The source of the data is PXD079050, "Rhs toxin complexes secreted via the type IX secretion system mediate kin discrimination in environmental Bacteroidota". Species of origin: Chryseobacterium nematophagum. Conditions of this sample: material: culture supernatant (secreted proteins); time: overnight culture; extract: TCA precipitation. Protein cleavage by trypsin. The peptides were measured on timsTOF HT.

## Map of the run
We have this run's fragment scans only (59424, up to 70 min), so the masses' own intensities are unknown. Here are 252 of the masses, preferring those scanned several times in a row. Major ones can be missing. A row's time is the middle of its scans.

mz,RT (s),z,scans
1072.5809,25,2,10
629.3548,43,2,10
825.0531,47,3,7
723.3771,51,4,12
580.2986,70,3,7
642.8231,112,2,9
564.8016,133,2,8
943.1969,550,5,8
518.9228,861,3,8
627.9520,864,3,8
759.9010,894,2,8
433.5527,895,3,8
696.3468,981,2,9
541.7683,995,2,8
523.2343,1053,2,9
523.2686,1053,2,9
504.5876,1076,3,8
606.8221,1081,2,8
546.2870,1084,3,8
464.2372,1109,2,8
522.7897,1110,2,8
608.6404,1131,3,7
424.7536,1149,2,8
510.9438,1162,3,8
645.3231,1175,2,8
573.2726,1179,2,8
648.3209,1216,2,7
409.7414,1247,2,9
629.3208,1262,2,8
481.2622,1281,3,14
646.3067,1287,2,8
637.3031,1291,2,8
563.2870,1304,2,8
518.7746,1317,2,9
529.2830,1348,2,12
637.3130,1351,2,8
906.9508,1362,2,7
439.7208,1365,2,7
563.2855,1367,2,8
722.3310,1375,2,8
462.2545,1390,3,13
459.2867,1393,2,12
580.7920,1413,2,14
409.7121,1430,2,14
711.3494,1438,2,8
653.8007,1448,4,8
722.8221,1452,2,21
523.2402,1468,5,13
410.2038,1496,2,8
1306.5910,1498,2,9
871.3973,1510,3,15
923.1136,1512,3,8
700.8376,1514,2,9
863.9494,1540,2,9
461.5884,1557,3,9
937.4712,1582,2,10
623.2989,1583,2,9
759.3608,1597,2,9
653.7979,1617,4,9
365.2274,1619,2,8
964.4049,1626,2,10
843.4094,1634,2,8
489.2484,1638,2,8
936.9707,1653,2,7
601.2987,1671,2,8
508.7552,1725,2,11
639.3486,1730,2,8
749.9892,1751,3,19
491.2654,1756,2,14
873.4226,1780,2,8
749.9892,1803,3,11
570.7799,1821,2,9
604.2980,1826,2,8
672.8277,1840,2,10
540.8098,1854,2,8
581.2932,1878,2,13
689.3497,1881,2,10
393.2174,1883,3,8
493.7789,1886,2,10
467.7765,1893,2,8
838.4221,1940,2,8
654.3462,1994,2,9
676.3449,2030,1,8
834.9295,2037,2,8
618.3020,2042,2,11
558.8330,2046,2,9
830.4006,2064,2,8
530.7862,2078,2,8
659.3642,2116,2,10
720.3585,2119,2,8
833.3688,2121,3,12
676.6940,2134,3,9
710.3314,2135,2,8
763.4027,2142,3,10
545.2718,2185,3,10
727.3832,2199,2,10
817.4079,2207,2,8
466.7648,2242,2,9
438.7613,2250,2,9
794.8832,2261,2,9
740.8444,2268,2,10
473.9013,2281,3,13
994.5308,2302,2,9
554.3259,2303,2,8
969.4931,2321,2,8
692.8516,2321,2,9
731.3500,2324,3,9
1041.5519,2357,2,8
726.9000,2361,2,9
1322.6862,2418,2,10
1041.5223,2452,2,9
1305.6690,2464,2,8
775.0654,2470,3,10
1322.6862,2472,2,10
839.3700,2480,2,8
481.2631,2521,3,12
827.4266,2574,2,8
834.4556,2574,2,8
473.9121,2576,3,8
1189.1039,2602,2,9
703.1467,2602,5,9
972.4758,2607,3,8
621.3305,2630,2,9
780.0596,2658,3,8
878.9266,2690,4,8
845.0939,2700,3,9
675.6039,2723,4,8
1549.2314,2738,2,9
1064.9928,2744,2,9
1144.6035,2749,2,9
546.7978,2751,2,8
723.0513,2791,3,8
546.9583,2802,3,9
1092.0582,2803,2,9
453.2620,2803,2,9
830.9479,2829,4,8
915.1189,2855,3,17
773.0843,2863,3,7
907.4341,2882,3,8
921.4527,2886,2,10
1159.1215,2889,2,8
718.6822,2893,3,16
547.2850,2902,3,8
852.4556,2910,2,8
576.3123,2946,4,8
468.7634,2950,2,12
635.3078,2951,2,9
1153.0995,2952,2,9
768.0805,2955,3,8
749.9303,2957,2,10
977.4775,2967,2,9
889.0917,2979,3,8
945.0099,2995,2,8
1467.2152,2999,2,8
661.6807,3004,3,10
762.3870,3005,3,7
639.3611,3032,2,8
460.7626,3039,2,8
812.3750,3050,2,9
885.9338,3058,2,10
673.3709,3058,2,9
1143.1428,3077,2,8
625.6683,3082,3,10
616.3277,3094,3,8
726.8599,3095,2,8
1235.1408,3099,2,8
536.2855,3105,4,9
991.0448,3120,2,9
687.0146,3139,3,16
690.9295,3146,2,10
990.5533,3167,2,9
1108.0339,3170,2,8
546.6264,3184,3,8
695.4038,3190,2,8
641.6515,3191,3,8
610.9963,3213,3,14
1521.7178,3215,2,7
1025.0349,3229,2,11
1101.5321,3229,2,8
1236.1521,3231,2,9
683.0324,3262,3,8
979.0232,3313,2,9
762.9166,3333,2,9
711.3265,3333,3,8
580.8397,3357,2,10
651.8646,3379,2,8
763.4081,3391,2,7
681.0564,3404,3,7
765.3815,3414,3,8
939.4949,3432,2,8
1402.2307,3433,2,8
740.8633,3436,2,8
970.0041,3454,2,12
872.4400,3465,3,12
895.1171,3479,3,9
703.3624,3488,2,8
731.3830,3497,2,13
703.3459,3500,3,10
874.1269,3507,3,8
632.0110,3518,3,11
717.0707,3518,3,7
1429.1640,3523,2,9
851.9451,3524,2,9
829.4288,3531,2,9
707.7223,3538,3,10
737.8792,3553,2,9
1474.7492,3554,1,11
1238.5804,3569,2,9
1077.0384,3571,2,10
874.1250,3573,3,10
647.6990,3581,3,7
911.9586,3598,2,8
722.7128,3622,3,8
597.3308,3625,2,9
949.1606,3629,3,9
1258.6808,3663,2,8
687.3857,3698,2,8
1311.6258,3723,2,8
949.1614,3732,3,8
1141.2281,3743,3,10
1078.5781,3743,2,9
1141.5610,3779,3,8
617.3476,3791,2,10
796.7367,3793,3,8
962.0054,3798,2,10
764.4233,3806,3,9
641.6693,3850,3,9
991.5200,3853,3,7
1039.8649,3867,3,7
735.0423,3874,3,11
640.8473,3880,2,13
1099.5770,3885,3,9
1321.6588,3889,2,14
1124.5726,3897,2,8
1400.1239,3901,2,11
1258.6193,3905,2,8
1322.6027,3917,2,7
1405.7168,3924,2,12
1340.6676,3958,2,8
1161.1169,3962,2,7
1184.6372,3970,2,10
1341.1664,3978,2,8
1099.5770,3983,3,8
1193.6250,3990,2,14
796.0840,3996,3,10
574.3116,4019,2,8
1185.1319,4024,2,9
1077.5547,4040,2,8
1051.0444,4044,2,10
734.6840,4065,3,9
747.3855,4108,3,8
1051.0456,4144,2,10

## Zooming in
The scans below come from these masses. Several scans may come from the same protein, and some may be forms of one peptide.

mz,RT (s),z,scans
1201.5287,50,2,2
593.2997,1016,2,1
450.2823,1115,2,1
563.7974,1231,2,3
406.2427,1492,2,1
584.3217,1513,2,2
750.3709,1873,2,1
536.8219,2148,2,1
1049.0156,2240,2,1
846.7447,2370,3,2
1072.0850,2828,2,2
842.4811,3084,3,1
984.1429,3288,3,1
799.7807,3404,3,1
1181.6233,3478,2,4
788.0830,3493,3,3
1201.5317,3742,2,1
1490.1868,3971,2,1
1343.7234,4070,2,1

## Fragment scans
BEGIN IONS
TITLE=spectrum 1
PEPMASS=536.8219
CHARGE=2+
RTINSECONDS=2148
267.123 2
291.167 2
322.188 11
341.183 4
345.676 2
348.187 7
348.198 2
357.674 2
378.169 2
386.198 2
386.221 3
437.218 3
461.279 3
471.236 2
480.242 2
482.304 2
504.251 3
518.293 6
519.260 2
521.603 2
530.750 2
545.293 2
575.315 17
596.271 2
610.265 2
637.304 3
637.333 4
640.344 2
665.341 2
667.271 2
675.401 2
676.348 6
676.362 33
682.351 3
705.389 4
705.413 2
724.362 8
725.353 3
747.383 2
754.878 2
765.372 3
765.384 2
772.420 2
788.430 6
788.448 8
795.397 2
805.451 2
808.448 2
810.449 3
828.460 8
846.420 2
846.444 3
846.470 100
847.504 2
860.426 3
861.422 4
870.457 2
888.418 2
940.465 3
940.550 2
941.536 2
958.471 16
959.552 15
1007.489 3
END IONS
Putative peptide: IIGLTGGIGSGK
Conf.: 99%
What each peak is:
846.470	y10
676.362	y8
575.315	y7
959.552	y11
828.460	y10-H2O
348.187	y4
518.293	y6
386.221	y9-H2O²⁺
291.167	y3
941.536	y11-H2O
772.420	y9-NH3

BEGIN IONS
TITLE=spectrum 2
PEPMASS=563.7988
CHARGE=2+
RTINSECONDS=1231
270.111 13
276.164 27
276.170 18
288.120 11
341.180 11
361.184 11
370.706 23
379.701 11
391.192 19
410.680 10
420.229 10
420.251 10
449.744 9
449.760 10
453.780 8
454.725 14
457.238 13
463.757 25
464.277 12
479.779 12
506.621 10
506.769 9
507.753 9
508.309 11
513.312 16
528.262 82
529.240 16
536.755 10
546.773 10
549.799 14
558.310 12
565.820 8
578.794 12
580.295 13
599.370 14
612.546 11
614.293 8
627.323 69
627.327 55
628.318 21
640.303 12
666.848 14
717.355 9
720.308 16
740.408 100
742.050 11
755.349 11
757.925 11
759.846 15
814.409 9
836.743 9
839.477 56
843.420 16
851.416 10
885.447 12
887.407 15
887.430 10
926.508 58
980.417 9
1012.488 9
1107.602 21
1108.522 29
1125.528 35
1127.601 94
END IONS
Putative peptide: AESVLVHDTR
Conf.: 99%
What each peak is:
740.408	y6
627.323	y5
926.508	y8
839.477	y7
276.164	y2
463.757	y8²⁺
370.706	y6²⁺
391.192	y3
270.111	b3-H2O
288.120	b3

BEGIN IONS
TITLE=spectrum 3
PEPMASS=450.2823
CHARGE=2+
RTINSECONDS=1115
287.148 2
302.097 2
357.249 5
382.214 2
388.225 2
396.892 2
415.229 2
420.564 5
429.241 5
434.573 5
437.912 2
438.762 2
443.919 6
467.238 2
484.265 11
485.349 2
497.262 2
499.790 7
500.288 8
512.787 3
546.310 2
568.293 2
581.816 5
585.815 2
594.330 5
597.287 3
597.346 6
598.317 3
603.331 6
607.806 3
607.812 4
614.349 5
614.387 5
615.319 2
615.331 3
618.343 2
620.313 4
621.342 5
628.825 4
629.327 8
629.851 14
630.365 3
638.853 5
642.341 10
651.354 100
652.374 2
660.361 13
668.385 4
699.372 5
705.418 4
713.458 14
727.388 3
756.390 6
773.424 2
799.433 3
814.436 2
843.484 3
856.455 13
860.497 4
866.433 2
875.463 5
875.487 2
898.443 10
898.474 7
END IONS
Putative peptide: SVVEKPIK
Conf.: 90%
What each peak is:
713.458	y6
614.387	y5
357.249	y3
485.349	y4

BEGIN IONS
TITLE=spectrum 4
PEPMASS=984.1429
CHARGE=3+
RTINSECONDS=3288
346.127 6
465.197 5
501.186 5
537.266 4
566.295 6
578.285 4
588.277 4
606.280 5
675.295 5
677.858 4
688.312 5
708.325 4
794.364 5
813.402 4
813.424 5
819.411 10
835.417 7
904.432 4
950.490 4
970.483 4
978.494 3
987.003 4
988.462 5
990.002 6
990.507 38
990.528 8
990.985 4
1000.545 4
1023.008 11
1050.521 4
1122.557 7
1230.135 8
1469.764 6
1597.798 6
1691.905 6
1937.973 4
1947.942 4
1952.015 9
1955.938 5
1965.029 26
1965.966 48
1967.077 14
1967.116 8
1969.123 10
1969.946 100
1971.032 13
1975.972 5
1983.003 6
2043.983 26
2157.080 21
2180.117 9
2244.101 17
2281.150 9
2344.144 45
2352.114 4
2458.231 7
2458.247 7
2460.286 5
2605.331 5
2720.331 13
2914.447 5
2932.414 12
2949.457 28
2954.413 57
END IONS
Putative peptide: TEDFLTSIGM[+15.9949]VALC[+57.0215]GDRDSILSDYKK
Conf.: 90%
What each peak is:
1969.946	y17-NH3
2043.983	y18
2157.080	y19
2244.101	y20
2720.331	y24
2281.150	y21-CH4SO
2180.117	y20-CH4SO
835.417	y14²⁺
1122.557	y20²⁺
2458.231	y22
346.127	b3
2605.331	y23
606.280	b5
794.364	b7
578.285	a5
588.277	b5-H2O

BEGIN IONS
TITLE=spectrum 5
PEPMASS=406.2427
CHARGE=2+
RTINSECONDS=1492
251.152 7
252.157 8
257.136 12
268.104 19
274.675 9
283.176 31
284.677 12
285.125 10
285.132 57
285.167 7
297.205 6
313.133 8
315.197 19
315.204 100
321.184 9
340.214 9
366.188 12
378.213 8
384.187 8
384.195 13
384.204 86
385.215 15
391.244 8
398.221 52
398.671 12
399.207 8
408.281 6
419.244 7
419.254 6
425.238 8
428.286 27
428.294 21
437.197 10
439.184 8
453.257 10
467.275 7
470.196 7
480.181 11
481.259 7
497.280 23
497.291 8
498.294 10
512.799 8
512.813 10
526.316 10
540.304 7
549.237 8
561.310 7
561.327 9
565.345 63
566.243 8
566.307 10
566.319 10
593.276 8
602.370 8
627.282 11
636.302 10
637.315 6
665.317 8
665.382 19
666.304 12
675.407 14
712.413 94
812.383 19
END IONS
Putative peptide: VFHIPAK
Conf.: 95%
What each peak is:
315.204	y3
712.413	y6
384.204	b3
565.345	y5
285.132	internal-FH
398.221	internal-FHI
283.176	y5²⁺
428.286	y4
665.382	b6
366.188	b3-H2O
497.291	b4
251.152	internal-HI
419.244	internal-HIPA

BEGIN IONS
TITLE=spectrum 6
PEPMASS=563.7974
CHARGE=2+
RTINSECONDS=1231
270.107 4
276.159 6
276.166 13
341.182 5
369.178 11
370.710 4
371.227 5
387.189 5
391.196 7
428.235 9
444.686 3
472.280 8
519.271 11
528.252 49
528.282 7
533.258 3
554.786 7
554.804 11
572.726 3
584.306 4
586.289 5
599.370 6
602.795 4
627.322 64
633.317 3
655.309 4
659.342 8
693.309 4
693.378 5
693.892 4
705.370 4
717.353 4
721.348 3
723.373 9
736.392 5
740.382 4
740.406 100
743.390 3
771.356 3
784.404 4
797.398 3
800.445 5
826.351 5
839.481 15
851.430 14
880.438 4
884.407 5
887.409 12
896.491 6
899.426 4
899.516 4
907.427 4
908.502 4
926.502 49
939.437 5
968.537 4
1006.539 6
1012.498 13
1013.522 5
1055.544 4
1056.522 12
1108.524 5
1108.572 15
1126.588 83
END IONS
The same precursor as scan 2 and at about the same time. The peaks in common include scan 2's y2, y3, y5, y6, y6²⁺, y7 and y8.
Putative peptide: AESVLVHDTR
Conf.: 99%
What each peak is:
740.406	y6
1126.588	precursor
627.322	y5
528.252	y4
926.502	y8
839.481	y7
851.430	b8
276.166	y2
369.178	b4-H2O
519.271	y9-H2O²⁺
723.373	y6-NH3
554.786	precursor-H2O²⁺
528.282	y9²⁺
391.196	y3
736.392	b7
387.189	b4
270.107	b3-H2O
908.502	y8-H2O
1055.544	y9
370.710	y6²⁺

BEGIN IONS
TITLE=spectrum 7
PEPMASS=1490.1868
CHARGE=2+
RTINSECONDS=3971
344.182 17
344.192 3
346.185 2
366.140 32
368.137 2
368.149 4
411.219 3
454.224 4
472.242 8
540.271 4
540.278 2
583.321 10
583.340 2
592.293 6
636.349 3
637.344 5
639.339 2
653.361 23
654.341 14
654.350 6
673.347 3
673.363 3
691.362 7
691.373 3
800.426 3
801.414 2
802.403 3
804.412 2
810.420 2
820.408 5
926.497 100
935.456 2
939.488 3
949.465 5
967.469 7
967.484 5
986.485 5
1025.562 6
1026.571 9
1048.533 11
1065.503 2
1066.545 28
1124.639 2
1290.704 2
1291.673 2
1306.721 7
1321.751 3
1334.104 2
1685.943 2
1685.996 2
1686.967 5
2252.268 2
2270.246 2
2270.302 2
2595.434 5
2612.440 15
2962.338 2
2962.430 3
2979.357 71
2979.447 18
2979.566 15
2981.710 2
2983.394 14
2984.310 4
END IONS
Putative peptide: TVIDYVEFVPYDEEMYGELFEYTK
Conf.: 90%
What each peak is:
2979.357	precursor
1066.545	b9
1048.533	b9-H2O
691.362	b6
592.293	b5
967.484	b8
986.485	y8
820.408	b7
949.465	b8-H2O
540.271	y4
411.219	y3
800.426	y6
802.403	b7-H2O
673.363	b6-H2O

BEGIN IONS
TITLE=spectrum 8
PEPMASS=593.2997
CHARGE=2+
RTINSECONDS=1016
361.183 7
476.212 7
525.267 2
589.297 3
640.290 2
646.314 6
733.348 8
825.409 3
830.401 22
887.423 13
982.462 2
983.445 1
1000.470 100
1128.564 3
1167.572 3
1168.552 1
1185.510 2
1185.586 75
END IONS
Putative peptide: not identified

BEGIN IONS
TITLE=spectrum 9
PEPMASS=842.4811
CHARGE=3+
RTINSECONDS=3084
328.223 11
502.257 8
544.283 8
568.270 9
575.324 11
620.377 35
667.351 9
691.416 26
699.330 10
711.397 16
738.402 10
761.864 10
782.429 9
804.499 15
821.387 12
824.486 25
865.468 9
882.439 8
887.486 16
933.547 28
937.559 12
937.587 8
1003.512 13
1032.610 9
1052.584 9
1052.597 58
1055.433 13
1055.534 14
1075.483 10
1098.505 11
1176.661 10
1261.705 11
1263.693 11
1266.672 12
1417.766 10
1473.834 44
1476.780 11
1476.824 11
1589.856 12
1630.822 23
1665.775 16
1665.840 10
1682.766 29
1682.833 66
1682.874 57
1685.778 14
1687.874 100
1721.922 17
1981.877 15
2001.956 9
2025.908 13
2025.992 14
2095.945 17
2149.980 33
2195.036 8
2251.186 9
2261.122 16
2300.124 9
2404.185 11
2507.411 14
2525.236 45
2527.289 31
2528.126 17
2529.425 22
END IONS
Putative peptide: MNRPVIIIDPLSSGVELAPTFKK
Conf.: 99%
What each peak is:
1052.597	b9
1473.834	y14
620.377	y5
933.547	y8
691.416	y6
824.486	b7
1721.922	b16
711.397	b6
804.499	y7
937.559	b8
1476.780	b14-NH3
1263.693	y12
575.324	b10²⁺
1176.661	y11
738.402	b14-H2O²⁺
2251.186	b21
1052.584	b20²⁺
1032.610	y9

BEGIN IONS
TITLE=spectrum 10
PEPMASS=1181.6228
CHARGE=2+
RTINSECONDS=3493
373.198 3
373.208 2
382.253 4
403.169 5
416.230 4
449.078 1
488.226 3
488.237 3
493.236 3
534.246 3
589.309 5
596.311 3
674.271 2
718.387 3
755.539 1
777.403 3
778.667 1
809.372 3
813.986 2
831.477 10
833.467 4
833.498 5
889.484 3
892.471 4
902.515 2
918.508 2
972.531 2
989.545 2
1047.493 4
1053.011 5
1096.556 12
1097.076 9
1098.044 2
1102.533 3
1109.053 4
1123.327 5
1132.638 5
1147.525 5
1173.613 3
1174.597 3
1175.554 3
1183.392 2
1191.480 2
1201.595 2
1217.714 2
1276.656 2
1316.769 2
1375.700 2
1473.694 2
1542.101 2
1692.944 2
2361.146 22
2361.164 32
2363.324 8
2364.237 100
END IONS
Putative peptide: AVPLAEHLASILTPEFANDPEK
Conf.: 90%
What each peak is:
1096.556	y20²⁺
831.477	b8
1147.525	y10
488.237	y4
718.387	b7
902.515	b9
1316.769	b13
373.208	y3
989.545	b10

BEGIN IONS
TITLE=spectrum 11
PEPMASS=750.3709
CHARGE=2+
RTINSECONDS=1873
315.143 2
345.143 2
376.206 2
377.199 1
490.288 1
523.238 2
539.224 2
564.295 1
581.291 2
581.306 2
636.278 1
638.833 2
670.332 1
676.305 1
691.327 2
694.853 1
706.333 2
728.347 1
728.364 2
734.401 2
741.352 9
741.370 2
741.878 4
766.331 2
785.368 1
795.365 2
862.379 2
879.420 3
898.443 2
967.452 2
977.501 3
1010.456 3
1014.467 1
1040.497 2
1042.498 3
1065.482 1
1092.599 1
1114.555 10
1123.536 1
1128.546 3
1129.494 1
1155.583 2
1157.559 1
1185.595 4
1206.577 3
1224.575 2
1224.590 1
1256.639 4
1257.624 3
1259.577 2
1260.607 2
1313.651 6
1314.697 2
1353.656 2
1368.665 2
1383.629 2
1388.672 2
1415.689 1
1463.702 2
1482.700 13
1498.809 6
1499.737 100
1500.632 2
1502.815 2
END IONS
Putative peptide: WGAAHNEIMLTEK
Conf.: 99%
What each peak is:
1499.737	precursor
1114.555	y9
1313.651	y12
1185.595	y10
1256.639	y11
741.878	precursor-H2O²⁺+i
879.420	b8
1206.577	b11-H2O
977.501	y8
1010.456	b9
741.370	precursor-H2O²⁺
315.143	b3
523.238	b5
766.331	b7
734.401	y6
862.379	b8-NH3
1224.590	b11
490.288	y4
377.199	y3
1123.536	b10

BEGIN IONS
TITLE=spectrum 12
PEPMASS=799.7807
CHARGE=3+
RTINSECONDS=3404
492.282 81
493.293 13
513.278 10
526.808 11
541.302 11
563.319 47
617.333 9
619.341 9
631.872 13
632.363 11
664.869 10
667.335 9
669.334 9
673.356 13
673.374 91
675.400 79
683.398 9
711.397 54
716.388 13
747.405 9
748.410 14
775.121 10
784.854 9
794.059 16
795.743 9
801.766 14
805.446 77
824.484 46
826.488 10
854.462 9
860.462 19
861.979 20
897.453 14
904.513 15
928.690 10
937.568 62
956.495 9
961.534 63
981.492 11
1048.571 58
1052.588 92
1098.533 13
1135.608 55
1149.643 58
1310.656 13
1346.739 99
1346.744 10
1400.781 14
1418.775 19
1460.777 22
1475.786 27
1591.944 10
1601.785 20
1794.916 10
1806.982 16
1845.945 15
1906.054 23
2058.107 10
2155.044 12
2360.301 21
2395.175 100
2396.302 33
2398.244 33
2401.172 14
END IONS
Compared with scan 9, this peptide measures about 128.10 Da lighter. Shared peaks include scan 9's b6, b7, b8 and b9. Moved by the same mass: that scan's y5 to 492.282 (y4 here), y6 to 563.319 (y5 here), y8 to 805.446 (y7 here), y9 to 904.513 (y8 here), y11 to 1048.571 (y10 here).
Putative peptide: MNRPVIIIDPLSSGVELAPTFK
Conf.: 99%
What each peak is:
1052.588	b9
673.374	y13²⁺
492.282	y4
805.446	y7
961.534	y9
937.568	b8
1048.571	y10
1149.643	b10
1135.608	y11
711.397	b6
563.319	y5
824.484	b7
1475.786	b14-H2O
1906.054	b18
1460.777	y14
1418.775	b13-H2O
904.513	y8
631.872	b11²⁺
526.808	b9²⁺
541.302	internal-PLSSGV
664.869	y13-NH3²⁺
747.405	b14²⁺

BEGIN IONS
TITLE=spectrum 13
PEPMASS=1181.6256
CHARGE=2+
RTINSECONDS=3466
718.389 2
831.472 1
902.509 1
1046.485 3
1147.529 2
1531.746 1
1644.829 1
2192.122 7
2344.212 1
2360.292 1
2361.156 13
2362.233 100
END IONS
The same precursor as scan 10 and at about the same time. Recurring here: that scan's b7, b8, b9 and y10.
Putative peptide: AVPLAEHLASILTPEFANDPEK
Conf.: 90%
What each peak is:
2362.233	precursor
2192.122	y20
1046.485	y9
1147.529	y10
718.389	b7
1531.746	y14
902.509	b9
831.472	b8
1644.829	y15

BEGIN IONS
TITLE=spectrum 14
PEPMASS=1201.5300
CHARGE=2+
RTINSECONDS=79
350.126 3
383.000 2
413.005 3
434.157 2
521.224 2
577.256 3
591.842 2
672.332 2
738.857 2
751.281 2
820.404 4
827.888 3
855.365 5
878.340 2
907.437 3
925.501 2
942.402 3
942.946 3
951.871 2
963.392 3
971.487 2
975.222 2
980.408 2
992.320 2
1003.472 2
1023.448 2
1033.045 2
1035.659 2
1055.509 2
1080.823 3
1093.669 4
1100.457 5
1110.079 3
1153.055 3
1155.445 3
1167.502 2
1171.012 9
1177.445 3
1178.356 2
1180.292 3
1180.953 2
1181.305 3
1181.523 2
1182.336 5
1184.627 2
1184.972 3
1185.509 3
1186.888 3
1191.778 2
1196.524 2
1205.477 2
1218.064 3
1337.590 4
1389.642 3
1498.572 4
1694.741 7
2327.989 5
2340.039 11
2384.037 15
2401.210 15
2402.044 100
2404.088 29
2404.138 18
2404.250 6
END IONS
Putative peptide: QVADYMFSQDYFSQWMDIK
Conf.: 90%
What each peak is:
2402.044	precursor
1694.741	y13
855.365	b7
820.404	y6
942.402	b8
907.437	y7
577.256	b5
1185.509	b10

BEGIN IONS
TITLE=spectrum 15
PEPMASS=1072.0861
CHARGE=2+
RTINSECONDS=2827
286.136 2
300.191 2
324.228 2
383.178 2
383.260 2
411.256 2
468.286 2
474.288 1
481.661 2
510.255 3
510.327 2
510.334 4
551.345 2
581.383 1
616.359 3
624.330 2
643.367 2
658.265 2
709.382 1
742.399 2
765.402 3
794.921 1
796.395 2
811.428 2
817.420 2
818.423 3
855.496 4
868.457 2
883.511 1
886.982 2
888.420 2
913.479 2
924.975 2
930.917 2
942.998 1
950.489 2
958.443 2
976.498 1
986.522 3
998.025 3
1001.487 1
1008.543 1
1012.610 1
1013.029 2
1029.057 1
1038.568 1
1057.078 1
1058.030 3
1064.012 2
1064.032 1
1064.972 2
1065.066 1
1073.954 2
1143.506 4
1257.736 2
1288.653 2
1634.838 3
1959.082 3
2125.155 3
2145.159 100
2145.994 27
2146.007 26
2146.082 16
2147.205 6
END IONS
Putative peptide: SPLLVAC[+57.0215]DIYRPAAIDQLK
Conf.: 90%
What each peak is:
855.496	y8
1959.082	y17
616.359	y5
411.256	b4
1288.653	b11
510.327	b5
817.420	y14²⁺

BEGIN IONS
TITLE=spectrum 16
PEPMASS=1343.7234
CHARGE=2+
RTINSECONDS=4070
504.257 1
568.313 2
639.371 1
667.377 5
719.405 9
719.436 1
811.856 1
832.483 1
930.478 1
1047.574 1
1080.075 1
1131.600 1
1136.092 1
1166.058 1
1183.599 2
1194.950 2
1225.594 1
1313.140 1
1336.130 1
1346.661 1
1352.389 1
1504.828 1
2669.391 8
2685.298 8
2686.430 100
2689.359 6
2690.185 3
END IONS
Putative peptide: SPVNGIVSNSEVLTEISQLPTLFNK
Conf.: 90%
What each peak is:
2686.430	precursor
719.405	y6
667.377	b7
568.313	b6
1183.599	b12
832.483	y7
1047.574	y9

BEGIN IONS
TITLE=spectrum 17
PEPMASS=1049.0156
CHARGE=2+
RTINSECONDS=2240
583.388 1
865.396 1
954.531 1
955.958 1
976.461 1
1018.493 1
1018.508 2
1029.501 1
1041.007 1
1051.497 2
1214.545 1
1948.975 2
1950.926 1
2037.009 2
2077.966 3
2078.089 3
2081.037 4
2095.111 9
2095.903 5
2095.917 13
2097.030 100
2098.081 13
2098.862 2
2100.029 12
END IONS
Putative peptide: IKDLLGDQAYDENGLYNR
Conf.: 60%
What each peak is:
2097.030	precursor
583.388	b5
1214.545	y10
954.531	b9

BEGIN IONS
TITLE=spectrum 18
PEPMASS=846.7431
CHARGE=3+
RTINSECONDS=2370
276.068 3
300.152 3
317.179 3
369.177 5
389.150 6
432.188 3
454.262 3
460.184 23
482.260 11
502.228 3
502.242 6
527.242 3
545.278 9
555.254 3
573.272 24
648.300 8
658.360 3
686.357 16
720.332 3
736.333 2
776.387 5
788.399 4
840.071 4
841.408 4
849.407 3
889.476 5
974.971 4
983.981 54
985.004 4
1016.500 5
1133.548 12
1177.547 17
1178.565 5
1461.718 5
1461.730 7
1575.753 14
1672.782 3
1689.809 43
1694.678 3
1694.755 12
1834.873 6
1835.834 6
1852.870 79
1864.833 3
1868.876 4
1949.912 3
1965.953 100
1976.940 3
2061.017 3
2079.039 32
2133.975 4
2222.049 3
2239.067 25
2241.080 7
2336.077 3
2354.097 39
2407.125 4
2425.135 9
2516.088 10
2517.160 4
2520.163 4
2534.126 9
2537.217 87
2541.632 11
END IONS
Putative peptide: LADC[+57.0215]IIYNNTNIEDLKENTER
Conf.: 99%
What each peak is:
1965.953	y16
1852.870	y15
1689.809	y14
2354.097	y19
2079.039	y17
2239.067	y18
573.272	b5
460.184	b4
1177.547	y19²⁺
686.357	b6
1575.753	y13
1133.548	y9
2425.135	y20
545.278	a5
648.300	y5
1834.873	y15-H2O
1835.834	y15-NH3
389.150	internal-DC[+57.0215]I
889.476	y7
1178.565	b10
776.387	y6
1461.718	y12
2407.125	y20-H2O
974.971	y16-NH3²⁺
849.407	b7
300.152	b3
2222.049	y18-NH3
658.360	a6
502.228	y4-NH3
555.254	b5-H2O
2336.077	y19-H2O
1672.782	y14-NH3
276.068	internal-DC[+57.0215]
2061.017	y17-H2O

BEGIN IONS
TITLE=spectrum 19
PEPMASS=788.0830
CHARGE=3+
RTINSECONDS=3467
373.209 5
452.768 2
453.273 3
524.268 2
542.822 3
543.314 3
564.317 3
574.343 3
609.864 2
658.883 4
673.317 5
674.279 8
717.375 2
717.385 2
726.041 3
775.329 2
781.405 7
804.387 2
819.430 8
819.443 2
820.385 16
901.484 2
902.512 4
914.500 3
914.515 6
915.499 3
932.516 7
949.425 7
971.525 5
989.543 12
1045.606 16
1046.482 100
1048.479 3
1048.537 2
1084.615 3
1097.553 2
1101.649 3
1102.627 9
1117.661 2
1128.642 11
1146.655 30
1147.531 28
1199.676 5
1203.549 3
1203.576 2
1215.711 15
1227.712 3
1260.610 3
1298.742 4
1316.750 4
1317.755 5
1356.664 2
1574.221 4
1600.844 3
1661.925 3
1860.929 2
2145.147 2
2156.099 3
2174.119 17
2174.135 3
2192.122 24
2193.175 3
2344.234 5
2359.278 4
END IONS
The same neutral mass as scan 10, in a different charge state and at about the same time. Recurring here: that scan's b9, b10, b13, y3 and y10.
Putative peptide: AVPLAEHLASILTPEFANDPEK
Conf.: 90%
What each peak is:
1046.482	y9
1147.531	y10
2192.122	y20
2174.119	y20-H2O
820.385	y7
1215.711	b12
989.543	b10
1102.627	b11
674.279	internal-PEFAND
949.425	y8
673.317	y6
373.209	y3
1317.755	b13+i
971.525	b10-H2O
1316.750	b13
1298.742	b13-H2O
658.883	b13²⁺
902.512	b9
1260.610	y11
1084.615	b11-H2O
1356.664	y12-NH3

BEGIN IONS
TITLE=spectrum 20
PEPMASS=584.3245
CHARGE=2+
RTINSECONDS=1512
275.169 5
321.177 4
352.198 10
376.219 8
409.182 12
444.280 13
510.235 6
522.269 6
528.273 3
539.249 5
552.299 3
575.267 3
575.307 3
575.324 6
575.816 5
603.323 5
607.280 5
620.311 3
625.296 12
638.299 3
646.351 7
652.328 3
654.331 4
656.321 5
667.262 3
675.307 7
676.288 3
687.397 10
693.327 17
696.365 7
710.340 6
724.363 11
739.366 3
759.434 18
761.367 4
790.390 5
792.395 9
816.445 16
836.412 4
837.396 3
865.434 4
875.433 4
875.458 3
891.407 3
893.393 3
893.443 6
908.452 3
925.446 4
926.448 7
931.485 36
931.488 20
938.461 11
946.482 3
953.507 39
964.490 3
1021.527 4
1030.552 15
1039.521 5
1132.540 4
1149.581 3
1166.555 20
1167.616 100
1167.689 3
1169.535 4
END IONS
Putative peptide: TLHESGVPSLK
Conf.: 99%
What each peak is:
953.507	y9
816.445	y8
444.280	y4
625.296	b6
724.363	b7
352.198	b3
687.397	y7
696.365	a7
575.324	precursor-H2O²⁺
575.816	precursor-NH3²⁺
607.280	b6-H2O
1021.527	b10
908.452	b9

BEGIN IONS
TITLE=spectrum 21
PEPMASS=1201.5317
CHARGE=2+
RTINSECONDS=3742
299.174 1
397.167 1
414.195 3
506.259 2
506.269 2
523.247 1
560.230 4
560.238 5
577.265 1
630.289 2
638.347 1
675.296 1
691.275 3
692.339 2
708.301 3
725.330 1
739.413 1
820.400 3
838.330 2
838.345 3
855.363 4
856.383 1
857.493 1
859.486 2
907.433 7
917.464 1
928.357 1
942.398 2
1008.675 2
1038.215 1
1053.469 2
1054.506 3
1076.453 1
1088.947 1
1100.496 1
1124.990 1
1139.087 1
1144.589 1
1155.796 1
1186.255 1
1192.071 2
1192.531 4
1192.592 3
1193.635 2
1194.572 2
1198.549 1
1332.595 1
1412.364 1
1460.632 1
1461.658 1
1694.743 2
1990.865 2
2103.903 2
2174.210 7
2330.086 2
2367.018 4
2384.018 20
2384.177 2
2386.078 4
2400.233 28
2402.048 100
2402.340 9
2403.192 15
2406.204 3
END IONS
The same precursor as scan 14, but 61 min later. The peaks in common include that scan's b5, b7, b8, y6, y7 and y13.
Putative peptide: QVADYMFSQDYFSQWMDIK
Conf.: 99%
What each peak is:
2402.048	precursor
907.433	y7
560.238	b5-NH3
1192.531	precursor-H2O²⁺
855.363	b7
708.301	b6
1054.506	y8
691.275	b6-NH3
820.400	y6
414.195	b4
838.345	b7-NH3
2103.903	y16
942.398	b8
506.269	y4
1694.743	y13
692.339	y5
299.174	b3
1460.632	y11
397.167	b4-NH3
577.265	b5
1332.595	y10

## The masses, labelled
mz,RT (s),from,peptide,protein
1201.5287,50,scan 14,QVADYMFSQDYFSQWMDIK,Hotdog fold thioesterase (A0A3M7LCJ1)
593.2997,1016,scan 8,unlabelled,-
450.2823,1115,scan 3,SVVEKPIK,ffh
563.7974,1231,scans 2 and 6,AESVLVHDTR,Hotdog fold thioesterase (A0A3M7LCJ1)
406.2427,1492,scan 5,VFHIPAK,ATP-grasp domain-containing protein (A0A3M7LAP3)
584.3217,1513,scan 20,TLHESGVPSLK,ATP-grasp domain-containing protein (A0A3M7LAP3)
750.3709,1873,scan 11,WGAAHNEIMLTEK,ATP-grasp domain-containing protein (A0A3M7LAP3)
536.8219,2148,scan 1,IIGLTGGIGSGK,coaE
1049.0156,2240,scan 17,IKDLLGDQAYDENGLYNR (uncertain),"coaE, if the peptide is right"
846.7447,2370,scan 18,LADC[+57.0215]IIYNNTNIEDLKENTER,coaE
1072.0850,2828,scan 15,SPLLVAC[+57.0215]DIYRPAAIDQLK,ffh
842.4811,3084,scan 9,MNRPVIIIDPLSSGVELAPTFKK,ATP-grasp domain-containing protein (A0A3M7LAP3)
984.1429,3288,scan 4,TEDFLTSIGM[+15.9949]VALC[+57.0215]GDRDSILSDYKK,ATP-grasp domain-containing protein (A0A3M7LAP3)
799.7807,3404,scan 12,MNRPVIIIDPLSSGVELAPTFK,ATP-grasp domain-containing protein (A0A3M7LAP3)
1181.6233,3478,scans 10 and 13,AVPLAEHLASILTPEFANDPEK,ATP-grasp domain-containing protein (A0A3M7LAP3)
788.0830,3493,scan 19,AVPLAEHLASILTPEFANDPEK,ATP-grasp domain-containing protein (A0A3M7LAP3)
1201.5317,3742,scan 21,QVADYMFSQDYFSQWMDIK,Hotdog fold thioesterase (A0A3M7LCJ1)
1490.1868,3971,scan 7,TVIDYVEFVPYDEEMYGELFEYTK,ATP-grasp domain-containing protein (A0A3M7LAP3)
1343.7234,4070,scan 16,SPVNGIVSNSEVLTEISQLPTLFNK,ATP-grasp domain-containing protein (A0A3M7LAP3)

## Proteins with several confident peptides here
- Scans 1 and 18: 2 peptides of Dephospho-CoA kinase (coaE, A0A3M7L5T2). These scans cover residues 21-32 and 185-205 of its 211 residues. Scan 17 may belong here too.
- Scans 2, 6, 14 and 21: 2 peptides of Hotdog fold thioesterase (D1632_04595, A0A3M7LCJ1). These scans cover residues 5-23 and 94-103 of its 137 residues.
- Scans 3 and 15: 2 peptides of Signal recognition particle protein (ffh, A0A3M7L6I7). These scans cover residues 130-148 and 263-270 of its 453 residues.
- Scans 4, 5, 7, 9, 10, 11, 12, 13, 16, 19 and 20: 9 peptides of ATP-grasp domain-containing protein (D1632_13325, A0A3M7LAP3). These scans cover residues 1-23, 79-100, 113-123, 160-166, 231-254, 264-276, 335-359 and 372-397 of its 411 residues.